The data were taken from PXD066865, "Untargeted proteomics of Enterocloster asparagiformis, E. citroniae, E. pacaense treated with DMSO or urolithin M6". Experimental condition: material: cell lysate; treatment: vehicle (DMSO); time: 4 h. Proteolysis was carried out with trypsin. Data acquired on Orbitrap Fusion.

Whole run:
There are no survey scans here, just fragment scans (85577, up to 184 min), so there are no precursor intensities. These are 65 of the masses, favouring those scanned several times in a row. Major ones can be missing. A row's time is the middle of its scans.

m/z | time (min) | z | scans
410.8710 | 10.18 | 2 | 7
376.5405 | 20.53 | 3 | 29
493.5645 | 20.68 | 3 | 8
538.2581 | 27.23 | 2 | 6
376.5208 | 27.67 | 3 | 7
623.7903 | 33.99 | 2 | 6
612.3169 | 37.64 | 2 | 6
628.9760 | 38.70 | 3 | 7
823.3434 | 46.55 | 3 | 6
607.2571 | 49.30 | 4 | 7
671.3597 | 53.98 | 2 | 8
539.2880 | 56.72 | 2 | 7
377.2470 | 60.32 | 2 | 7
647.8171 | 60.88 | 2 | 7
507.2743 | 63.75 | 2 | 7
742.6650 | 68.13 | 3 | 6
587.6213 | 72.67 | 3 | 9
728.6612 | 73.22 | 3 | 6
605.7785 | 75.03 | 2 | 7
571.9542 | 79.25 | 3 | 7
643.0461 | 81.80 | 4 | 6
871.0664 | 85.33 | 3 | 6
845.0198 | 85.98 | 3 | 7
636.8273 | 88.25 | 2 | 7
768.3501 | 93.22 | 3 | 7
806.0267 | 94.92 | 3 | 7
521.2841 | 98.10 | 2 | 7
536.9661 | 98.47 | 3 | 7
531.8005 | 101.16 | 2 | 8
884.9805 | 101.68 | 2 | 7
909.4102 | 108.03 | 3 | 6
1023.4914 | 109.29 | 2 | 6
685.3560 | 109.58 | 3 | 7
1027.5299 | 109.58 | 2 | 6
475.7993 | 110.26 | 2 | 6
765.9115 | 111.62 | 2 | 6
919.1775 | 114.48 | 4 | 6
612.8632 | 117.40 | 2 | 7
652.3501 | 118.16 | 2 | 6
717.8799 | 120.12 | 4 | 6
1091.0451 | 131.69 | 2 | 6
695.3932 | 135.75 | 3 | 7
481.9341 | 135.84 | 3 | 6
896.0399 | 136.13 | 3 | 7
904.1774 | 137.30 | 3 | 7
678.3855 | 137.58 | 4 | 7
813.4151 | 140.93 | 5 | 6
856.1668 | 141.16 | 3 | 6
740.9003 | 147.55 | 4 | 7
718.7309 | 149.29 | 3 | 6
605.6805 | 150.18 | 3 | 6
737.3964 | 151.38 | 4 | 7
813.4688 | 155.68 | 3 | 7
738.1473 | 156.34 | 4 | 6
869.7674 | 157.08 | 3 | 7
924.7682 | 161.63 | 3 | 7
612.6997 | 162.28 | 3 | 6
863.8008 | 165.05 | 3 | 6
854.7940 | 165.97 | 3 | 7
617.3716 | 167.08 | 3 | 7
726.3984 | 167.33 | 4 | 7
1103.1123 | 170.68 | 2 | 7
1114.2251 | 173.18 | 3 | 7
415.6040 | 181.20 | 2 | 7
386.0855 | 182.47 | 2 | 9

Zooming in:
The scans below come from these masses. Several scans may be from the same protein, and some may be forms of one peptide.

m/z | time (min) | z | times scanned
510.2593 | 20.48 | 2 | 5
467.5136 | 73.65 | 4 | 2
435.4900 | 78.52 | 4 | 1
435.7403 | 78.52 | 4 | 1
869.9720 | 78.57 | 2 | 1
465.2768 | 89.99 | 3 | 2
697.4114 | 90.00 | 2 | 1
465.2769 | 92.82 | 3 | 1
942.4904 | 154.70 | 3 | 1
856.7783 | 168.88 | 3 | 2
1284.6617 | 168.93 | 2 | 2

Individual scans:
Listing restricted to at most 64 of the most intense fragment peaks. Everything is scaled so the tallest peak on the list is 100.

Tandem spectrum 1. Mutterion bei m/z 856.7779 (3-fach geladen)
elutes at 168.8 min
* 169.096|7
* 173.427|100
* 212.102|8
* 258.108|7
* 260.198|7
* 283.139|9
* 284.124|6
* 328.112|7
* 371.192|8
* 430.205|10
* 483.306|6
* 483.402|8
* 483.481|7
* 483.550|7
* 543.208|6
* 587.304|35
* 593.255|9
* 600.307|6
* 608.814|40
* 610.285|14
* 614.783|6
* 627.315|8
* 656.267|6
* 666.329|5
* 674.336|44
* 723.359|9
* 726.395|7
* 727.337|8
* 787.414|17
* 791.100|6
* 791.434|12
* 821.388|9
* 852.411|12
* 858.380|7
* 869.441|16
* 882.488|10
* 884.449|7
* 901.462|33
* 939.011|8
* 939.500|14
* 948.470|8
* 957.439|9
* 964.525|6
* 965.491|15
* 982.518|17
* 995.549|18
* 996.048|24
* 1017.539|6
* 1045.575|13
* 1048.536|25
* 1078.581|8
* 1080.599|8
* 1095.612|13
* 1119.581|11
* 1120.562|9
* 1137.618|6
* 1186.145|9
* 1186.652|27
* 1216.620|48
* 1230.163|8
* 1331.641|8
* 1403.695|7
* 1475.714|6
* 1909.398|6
Explained peaks: 260.198 y2; 587.304 y5; 674.336 y6; 787.414 y7; 901.462 y8; 1048.536 y9; 1119.581 y10; 1216.620 y11; 608.814 y11^2; 1331.641 y12; 666.329 y12^2; 627.315 b6; 869.441 b8; 982.518 b9; 1095.612 b10; 884.449 y8-NH3; 600.307 y11-NH3^2; 610.285 b6-NH3; 723.359 b7-NH3; 852.411 b8-NH3; 964.525 b9-H2O; 965.491 b9-NH3; 1078.581 b10-NH3; 169.096 PA internal; 258.108 AAD internal; 284.124 ADP internal; 328.112 PDD internal; 371.192 IAAD internal
Call: GLDNNLLELIAADPAFNLSPDDLK [0.99]
From: Adenylosuccinate lyase (ABID13_000003, A0ABV2FQU3, Enterocloster citroniae)

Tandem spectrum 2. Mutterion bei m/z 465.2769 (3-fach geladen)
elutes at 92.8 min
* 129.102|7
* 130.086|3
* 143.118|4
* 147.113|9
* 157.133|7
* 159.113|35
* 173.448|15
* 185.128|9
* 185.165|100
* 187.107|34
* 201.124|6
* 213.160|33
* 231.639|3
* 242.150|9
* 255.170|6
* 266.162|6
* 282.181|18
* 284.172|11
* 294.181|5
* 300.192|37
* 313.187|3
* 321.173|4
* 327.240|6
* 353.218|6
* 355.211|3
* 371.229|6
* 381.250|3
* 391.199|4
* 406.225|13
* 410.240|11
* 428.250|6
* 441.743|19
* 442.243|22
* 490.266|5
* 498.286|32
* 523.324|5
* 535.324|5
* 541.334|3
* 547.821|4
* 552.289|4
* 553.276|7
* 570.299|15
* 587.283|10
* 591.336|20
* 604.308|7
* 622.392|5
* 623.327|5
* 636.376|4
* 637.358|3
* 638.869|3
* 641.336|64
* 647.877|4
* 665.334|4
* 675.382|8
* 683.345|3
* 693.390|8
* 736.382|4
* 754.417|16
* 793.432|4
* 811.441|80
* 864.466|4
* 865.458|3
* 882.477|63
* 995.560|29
Explained peaks: 147.113 y1; 284.172 y2; 355.211 y3; 442.243 y4; 570.299 y5; 641.336 y6; 321.173 y6^2; 754.417 y7; 811.441 y8; 406.225 y8^2; 882.477 y9; 441.743 y9^2; 995.560 y10; 498.286 y10^2; 547.821 y11^2; 591.336 y12^2; 647.877 y13^2; 213.160 b2; 300.192 b3; 129.102 y1-H2O; 130.086 y1-NH3; 266.162 y2-H2O; 552.289 y5-H2O; 553.276 y5-NH3; 623.327 y6-H2O; 793.432 y8-H2O; 864.466 y9-H2O; 865.458 y9-NH3; 638.869 y13-H2O^2; 282.181 b3-H2O; 381.250 b4-H2O; 622.392 b7-H2O; 185.165 a2; 157.133 LA-CO internal; 159.113 SV-CO internal; 185.128 LA internal; 187.107 SV internal; 201.124 IS internal; 242.150 LAG internal; 313.187 IAQ internal; 371.229 SVLA internal
Call: VISVLAGIAQSAHK [0.50]; or VLSVLAGIAQSAHK [0.50]
I/L variants: identical fragment masses.
From: Adenylosuccinate lyase (ABID13_000003, A0ABV2FQU3, Enterocloster citroniae)

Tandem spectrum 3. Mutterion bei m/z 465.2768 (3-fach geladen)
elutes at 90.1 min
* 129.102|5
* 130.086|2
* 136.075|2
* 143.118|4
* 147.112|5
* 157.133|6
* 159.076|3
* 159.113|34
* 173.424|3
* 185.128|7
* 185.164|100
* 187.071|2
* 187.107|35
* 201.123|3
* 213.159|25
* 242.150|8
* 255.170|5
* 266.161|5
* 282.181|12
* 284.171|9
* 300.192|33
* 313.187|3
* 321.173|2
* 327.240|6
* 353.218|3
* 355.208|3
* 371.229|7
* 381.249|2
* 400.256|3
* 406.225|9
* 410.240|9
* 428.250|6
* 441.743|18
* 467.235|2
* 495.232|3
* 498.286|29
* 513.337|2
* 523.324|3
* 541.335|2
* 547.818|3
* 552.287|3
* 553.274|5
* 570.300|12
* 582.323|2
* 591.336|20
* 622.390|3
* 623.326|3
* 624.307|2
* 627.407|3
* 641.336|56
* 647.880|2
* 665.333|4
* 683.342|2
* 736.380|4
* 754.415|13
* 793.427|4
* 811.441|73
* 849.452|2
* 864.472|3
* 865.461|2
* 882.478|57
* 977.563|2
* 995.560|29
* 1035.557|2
Explained peaks: 147.112 y1; 284.171 y2; 355.208 y3; 570.300 y5; 641.336 y6; 321.173 y6^2; 754.415 y7; 811.441 y8; 406.225 y8^2; 882.478 y9; 441.743 y9^2; 995.560 y10; 498.286 y10^2; 547.818 y11^2; 591.336 y12^2; 647.880 y13^2; 213.159 b2; 300.192 b3; 129.102 y1-H2O; 130.086 y1-NH3; 266.161 y2-H2O; 552.287 y5-H2O; 553.274 y5-NH3; 623.326 y6-H2O; 624.307 y6-NH3; 793.427 y8-H2O; 864.472 y9-H2O; 282.181 b3-H2O; 381.249 b4-H2O; 622.390 b7-H2O; 185.164 a2; 157.133 LA-CO internal; 159.076 SA internal; 159.113 SV-CO internal; 185.128 LA internal; 187.107 SV internal; 201.123 IS internal; 242.150 LAG internal; 313.187 IAQ internal; 371.229 SVLA internal
Call: VISVLAGIAQSAHK [0.50]; or VLSVLAGIAQSAHK [0.50]
I/L variants: identical fragment masses.
From: Adenylosuccinate lyase (ABID13_000003, A0ABV2FQU3, Enterocloster citroniae)

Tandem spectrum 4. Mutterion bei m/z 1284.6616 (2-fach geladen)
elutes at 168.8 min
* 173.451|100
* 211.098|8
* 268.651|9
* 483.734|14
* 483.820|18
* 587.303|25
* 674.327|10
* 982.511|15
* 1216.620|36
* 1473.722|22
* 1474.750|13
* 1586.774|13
Same neutral mass as scan 1, in a different charge state and at about the same time. The peaks in common include scan 1's b9, y5, y6 and y11.
Explained peaks: 587.303 y5; 674.327 y6; 1216.620 y11; 1473.722 y14; 982.511 b9
Call: GLDNNLLELIAADPAFNLSPDDLK [0.60]
From: Adenylosuccinate lyase (ABID13_000003, A0ABV2FQU3, Enterocloster citroniae), if the peptide is right

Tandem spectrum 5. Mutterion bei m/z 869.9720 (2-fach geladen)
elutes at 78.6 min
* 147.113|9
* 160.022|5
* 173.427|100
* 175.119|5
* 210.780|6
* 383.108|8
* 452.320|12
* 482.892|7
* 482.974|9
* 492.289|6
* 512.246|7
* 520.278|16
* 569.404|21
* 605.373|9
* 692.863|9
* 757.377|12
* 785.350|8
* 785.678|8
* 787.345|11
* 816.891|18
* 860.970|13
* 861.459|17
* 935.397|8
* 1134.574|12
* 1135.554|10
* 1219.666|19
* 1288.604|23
Explained peaks: 147.113 y1; 520.278 y4; 1134.574 y9; 692.863 y11^2; 492.289 b4; 605.373 b5; 1219.666 b10; 860.970 p-H2O^2; 861.459 p-NH3^2
Call: LLQHLKEVEEPFEK [0.90]
From: Adenylosuccinate lyase (ABID13_000003, A0ABV2FQU3, Enterocloster citroniae)

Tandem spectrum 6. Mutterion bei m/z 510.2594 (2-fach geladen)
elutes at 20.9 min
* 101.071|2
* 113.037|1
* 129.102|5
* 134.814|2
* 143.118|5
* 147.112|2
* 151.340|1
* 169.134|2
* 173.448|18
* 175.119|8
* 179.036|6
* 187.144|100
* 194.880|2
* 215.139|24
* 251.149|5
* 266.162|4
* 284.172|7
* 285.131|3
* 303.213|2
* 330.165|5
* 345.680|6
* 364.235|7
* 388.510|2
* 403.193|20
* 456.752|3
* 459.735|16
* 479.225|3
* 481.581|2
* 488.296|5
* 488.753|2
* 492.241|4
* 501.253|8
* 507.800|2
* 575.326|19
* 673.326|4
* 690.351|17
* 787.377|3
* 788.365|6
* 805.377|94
Explained peaks: 175.119 y1; 303.213 y2; 488.296 y4; 575.326 y5; 690.351 y6; 345.680 y6^2; 805.377 y7; 403.193 y7^2; 459.735 y8^2; 215.139 b2; 330.165 b3; 673.326 y6-NH3; 187.144 a2; 501.253 p-H2O^2
Call: TLDDSANKR [0.99]
From: Adenylosuccinate lyase (ABID13_000003, A0ABV2FQU3, Enterocloster citroniae)

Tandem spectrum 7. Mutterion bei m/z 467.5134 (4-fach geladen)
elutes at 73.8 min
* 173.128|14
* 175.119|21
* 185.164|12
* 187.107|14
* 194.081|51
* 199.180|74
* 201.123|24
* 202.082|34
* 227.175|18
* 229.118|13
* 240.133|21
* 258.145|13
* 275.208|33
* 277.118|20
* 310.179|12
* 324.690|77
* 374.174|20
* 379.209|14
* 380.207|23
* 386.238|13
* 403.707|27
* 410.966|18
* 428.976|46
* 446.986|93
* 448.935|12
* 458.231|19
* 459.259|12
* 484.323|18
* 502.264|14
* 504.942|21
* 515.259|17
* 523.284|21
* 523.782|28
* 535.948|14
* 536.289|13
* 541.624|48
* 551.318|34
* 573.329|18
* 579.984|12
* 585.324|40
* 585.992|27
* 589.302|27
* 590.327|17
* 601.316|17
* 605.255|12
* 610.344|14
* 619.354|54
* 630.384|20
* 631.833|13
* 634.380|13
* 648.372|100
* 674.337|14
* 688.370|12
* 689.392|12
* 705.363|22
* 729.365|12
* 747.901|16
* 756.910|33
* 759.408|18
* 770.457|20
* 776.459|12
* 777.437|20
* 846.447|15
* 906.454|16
Relative to scan 5, this peptide measures about 128.10 Da heavier. Shifted by that mass, divided by the ion's charge: scan 5's y1 to 275.208 (y2 here), y4 to 648.372 (y5 here), y11^2 to 756.910 (y12^2 here).
Explained peaks: 275.208 y2; 551.318 y4; 648.372 y5; 324.690 y5^2; 906.454 y7; 631.833 y10^2; 688.370 y11^2; 459.259 y11^3; 756.910 y12^2; 504.942 y12^3; 585.324 y14^3; 227.175 b2; 610.344 b10^2; 386.238 y3-H2O; 759.408 y6-H2O; 380.207 y6-H2O^2; 747.901 y12-H2O^2; 199.180 a2; 374.174 EPF internal; 379.209 LQH internal; 502.264 PFEK internal
Call: LLQHLKEVEEPFEKK [0.99]
From: Adenylosuccinate lyase (ABID13_000003, A0ABV2FQU3, Enterocloster citroniae)

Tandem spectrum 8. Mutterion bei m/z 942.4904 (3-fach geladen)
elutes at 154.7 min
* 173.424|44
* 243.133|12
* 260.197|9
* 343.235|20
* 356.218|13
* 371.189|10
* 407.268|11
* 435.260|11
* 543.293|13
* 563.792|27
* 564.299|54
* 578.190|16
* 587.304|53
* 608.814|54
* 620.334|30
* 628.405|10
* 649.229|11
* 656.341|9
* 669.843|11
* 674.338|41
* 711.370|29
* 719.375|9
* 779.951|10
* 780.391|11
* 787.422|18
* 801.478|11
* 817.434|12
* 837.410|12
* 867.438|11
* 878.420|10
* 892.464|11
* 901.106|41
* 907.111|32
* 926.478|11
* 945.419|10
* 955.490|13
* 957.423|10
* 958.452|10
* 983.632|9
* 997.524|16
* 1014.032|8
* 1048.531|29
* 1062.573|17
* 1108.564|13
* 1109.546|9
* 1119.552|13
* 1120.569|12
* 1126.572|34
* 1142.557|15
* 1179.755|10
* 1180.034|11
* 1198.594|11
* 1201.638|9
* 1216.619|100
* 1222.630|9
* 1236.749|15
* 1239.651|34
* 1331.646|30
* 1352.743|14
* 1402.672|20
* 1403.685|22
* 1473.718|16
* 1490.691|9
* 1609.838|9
Against scan 1, the neutral mass is about 257.14 Da heavier. Recurring here: scan 1's y2, y5, y6, y7, y9, y11, y11^2 and y12. Moved by the same mass: that scan's b8 to 1126.572 (b10 here), b9 to 1239.651 (b11 here), b10 to 1352.743 (b12 here).
Explained peaks: 260.197 y2; 587.304 y5; 674.338 y6; 787.422 y7; 1048.531 y9; 1119.552 y10; 1216.619 y11; 608.814 y11^2; 1331.646 y12; 1402.672 y13; 1473.718 y14; 997.524 b9; 1126.572 b10; 563.792 b10^2; 1239.651 b11; 620.334 b11^2; 1352.743 b12; 1609.838 b15; 1198.594 y11-H2O; 1108.564 b10-H2O; 1109.546 b10-NH3; 1222.630 b11-NH3; 243.133 LE internal; 356.218 LLE internal; 543.293 PAFNL internal; 1403.685 y13 iso1
Call: EKGLDNNLLELIAADPAFNLSPDDLK [0.99]
From: Adenylosuccinate lyase (ABID13_000003, A0ABV2FQU3, Enterocloster citroniae)

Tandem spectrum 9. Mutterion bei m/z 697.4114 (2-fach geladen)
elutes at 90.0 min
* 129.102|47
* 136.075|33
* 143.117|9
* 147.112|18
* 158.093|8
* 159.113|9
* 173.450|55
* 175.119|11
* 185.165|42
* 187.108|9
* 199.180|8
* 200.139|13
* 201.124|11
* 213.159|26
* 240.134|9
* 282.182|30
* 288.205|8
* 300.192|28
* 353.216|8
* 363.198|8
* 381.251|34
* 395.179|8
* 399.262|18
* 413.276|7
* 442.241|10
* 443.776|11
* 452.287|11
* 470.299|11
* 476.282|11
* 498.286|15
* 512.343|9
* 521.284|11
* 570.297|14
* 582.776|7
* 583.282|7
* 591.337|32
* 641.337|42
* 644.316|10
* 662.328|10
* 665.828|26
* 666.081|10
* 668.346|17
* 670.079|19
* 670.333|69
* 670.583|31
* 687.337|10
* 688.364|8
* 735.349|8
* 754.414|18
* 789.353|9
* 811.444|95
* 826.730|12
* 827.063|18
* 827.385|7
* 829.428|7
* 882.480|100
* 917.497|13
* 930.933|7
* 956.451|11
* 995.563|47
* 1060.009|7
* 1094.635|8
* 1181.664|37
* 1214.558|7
Explained peaks: 147.112 y1; 442.241 y4; 570.297 y5; 641.337 y6; 754.414 y7; 811.444 y8; 882.480 y9; 995.563 y10; 498.286 y10^2; 1094.635 y11; 1181.664 y12; 591.337 y12^2; 213.159 b2; 300.192 b3; 399.262 b4; 512.343 b5; 129.102 y1-H2O; 282.182 b3-H2O; 381.251 b4-H2O; 185.165 a2; 159.113 SV-CO internal; 187.108 SV internal; 201.124 IS internal; 413.276 ISVL internal
Call: VISVLAGIAQSAHK [0.50]; or VLSVLAGIAQSAHK [0.50]
I/L variants: identical fragment masses.
From: Adenylosuccinate lyase (ABID13_000003, A0ABV2FQU3, Enterocloster citroniae)

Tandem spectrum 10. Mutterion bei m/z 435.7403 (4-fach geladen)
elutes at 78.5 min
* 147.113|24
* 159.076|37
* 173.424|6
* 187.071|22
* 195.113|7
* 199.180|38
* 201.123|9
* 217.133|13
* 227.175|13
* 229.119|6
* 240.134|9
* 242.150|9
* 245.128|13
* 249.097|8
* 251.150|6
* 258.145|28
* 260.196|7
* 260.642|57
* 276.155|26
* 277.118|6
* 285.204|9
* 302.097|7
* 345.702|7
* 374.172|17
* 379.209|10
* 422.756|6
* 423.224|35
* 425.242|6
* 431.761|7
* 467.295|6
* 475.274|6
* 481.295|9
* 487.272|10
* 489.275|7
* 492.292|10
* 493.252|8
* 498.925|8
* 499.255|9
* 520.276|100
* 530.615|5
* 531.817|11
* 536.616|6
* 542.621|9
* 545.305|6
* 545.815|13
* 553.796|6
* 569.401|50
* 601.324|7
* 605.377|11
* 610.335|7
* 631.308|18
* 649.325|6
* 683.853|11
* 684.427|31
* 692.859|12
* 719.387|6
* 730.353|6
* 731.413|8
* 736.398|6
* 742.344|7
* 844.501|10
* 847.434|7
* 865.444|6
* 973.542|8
Explained peaks: 147.113 y1; 276.155 y2; 423.224 y3; 520.276 y4; 260.642 y4^2; 649.325 y5; 692.859 y11^2; 542.621 y13^3; 227.175 b2; 492.292 b4; 605.377 b5; 431.761 b7^2; 481.295 b8^2; 545.815 b9^2; 610.335 b10^2; 258.145 y2-H2O; 631.308 y5-H2O; 683.853 y11-H2O^2; 844.501 b7-H2O; 422.756 b7-H2O^2; 199.180 a2; 201.123 EV-CO internal; 217.133 PF-CO internal; 229.119 EV internal; 242.150 LQ internal; 245.128 PF internal; 251.150 HL internal; 277.118 FE internal; 374.172 EPF internal; 379.209 LQH internal
Call: LLQHLKEVEEPFEK with an M+1 precursor [0.99]
From: Adenylosuccinate lyase (ABID13_000003, A0ABV2FQU3, Enterocloster citroniae)

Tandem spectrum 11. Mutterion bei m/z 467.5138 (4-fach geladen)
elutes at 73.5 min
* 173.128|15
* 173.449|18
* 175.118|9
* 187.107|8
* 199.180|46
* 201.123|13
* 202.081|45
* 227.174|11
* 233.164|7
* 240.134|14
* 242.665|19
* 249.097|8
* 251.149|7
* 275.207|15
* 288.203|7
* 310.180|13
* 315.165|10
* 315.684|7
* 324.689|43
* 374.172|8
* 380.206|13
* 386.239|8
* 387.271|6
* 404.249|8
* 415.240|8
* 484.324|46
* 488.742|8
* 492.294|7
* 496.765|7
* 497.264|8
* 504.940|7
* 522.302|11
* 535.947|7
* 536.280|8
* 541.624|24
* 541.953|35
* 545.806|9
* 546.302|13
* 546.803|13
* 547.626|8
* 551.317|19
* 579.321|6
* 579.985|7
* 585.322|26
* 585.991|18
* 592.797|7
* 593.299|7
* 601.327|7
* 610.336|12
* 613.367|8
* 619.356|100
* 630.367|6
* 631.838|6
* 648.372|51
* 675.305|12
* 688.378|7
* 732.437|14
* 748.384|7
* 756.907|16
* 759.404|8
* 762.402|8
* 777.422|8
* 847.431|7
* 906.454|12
The same precursor as scan 7 and at about the same time. Shared peaks include scan 7's y5, y5^2, y7, y10^2, y11^2, y12^2, y12^3 and y14^3.
Explained peaks: 275.207 y2; 404.249 y3; 551.317 y4; 648.372 y5; 324.689 y5^2; 777.422 y6; 906.454 y7; 631.838 y10^2; 688.378 y11^2; 756.907 y12^2; 504.940 y12^3; 547.626 y13^3; 585.322 y14^3; 227.174 b2; 492.294 b4; 610.336 b10^2; 386.239 y3-H2O; 630.367 y5-H2O; 315.684 y5-H2O^2; 759.404 y6-H2O; 380.206 y6-H2O^2; 748.384 y12-NH3^2; 601.327 b10-H2O^2; 199.180 a2; 374.172 EPF internal
Call: LLQHLKEVEEPFEKK [0.99]
From: Adenylosuccinate lyase (ABID13_000003, A0ABV2FQU3, Enterocloster citroniae)

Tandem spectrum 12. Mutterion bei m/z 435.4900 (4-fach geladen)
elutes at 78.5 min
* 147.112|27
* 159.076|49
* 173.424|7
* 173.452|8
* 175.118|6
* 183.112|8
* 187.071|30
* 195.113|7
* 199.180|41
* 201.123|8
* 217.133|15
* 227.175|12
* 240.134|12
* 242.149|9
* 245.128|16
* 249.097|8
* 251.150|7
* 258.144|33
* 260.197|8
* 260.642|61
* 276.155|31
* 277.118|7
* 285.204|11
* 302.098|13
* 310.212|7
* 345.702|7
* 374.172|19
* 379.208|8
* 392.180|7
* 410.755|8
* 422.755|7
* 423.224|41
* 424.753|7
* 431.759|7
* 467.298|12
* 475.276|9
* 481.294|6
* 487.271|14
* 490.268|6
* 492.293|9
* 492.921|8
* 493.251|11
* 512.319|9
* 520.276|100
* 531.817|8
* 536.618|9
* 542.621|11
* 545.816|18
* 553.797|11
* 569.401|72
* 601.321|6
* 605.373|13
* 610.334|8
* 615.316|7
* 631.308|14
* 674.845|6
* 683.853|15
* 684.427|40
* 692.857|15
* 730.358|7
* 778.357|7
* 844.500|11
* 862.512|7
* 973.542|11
Same neutral mass as scan 5, at another charge and at about the same time. Shared peaks include that scan's b4, b5, y1, y4 and y11^2.
Explained peaks: 147.112 y1; 276.155 y2; 423.224 y3; 520.276 y4; 260.642 y4^2; 778.357 y6; 692.857 y11^2; 542.621 y13^3; 227.175 b2; 492.293 b4; 605.373 b5; 862.512 b7; 431.759 b7^2; 481.294 b8^2; 545.816 b9^2; 610.334 b10^2; 258.144 y2-H2O; 631.308 y5-H2O; 615.316 y10-H2O^2; 683.853 y11-H2O^2; 844.500 b7-H2O; 422.755 b7-H2O^2; 199.180 a2; 217.133 PF-CO internal; 242.149 LQ internal; 245.128 PF internal; 251.150 HL internal; 277.118 FE internal; 374.172 EPF internal; 379.208 LQH internal
Call: LLQHLKEVEEPFEK [0.99]
From: Adenylosuccinate lyase (ABID13_000003, A0ABV2FQU3, Enterocloster citroniae)

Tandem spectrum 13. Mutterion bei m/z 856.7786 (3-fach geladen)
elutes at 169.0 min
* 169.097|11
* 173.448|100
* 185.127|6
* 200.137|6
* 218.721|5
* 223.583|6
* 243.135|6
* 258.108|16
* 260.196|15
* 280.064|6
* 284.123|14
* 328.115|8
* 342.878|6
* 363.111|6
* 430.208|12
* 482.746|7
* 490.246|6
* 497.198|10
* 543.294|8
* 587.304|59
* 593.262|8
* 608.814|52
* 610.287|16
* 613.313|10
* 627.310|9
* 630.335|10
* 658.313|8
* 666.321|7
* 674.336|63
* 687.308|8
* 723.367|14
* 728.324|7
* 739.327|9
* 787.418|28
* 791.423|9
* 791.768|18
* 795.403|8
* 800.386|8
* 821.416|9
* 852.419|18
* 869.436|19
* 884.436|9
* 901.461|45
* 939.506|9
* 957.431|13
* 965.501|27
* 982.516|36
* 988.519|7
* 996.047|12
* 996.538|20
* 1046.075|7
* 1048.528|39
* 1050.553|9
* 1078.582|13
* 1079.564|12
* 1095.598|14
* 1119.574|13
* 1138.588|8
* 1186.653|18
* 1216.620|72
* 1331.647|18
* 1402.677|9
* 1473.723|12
Same precursor as scan 1 and at about the same time. Recurring here: that scan's y7, y8, y9, y10, y11, y11^2, y12 and y12^2.
Explained peaks: 260.196 y2; 490.246 y4; 587.304 y5; 674.336 y6; 787.418 y7; 901.461 y8; 1048.528 y9; 1119.574 y10; 1216.620 y11; 608.814 y11^2; 1331.647 y12; 666.321 y12^2; 1402.677 y13; 1473.723 y14; 627.310 b6; 869.436 b8; 982.516 b9; 1095.598 b10; 884.436 y8-NH3; 497.198 b5-NH3; 610.287 b6-NH3; 723.367 b7-NH3; 965.501 b9-NH3; 1078.582 b10-NH3; 169.097 PA internal; 185.127 IA internal; 243.135 LE internal; 258.108 AAD internal; 284.123 ADP internal; 328.115 PDD internal; 430.208 PAFN internal; 543.294 PAFNL internal
Call: GLDNNLLELIAADPAFNLSPDDLK [0.99]
From: Adenylosuccinate lyase (ABID13_000003, A0ABV2FQU3, Enterocloster citroniae)

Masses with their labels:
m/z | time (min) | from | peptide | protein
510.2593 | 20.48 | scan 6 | TLDDSANKR | Adenylosuccinate lyase (A0ABV2FQU3)
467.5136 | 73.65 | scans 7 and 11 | LLQHLKEVEEPFEKK | Adenylosuccinate lyase (A0ABV2FQU3)
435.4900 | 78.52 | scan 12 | LLQHLKEVEEPFEK | Adenylosuccinate lyase (A0ABV2FQU3)
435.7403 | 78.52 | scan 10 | LLQHLKEVEEPFEK with an M+1 precursor | Adenylosuccinate lyase (A0ABV2FQU3)
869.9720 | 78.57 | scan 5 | LLQHLKEVEEPFEK | Adenylosuccinate lyase (A0ABV2FQU3)
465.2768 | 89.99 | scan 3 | VISVLAGIAQSAHK (I or L uncertain) | Adenylosuccinate lyase (A0ABV2FQU3)
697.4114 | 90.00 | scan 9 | VISVLAGIAQSAHK (I or L uncertain) | Adenylosuccinate lyase (A0ABV2FQU3)
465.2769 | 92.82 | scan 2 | VISVLAGIAQSAHK (I or L uncertain) | Adenylosuccinate lyase (A0ABV2FQU3)
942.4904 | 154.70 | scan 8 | EKGLDNNLLELIAADPAFNLSPDDLK | Adenylosuccinate lyase (A0ABV2FQU3)
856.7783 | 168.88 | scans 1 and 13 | GLDNNLLELIAADPAFNLSPDDLK | Adenylosuccinate lyase (A0ABV2FQU3)
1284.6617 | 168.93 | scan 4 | GLDNNLLELIAADPAFNLSPDDLK (uncertain) | Adenylosuccinate lyase (A0ABV2FQU3), if the peptide is right

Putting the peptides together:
- Scans 1, 2, 3, 5, 6, 7, 8, 9, 10, 11, 12 and 13: 6 peptides of Adenylosuccinate lyase (ABID13_000003, A0ABV2FQU3, Enterocloster citroniae). These scans cover residues 245-258, 265-279, 324-332 and 410-435 of its 478 residues. Scan 4 may belong here too.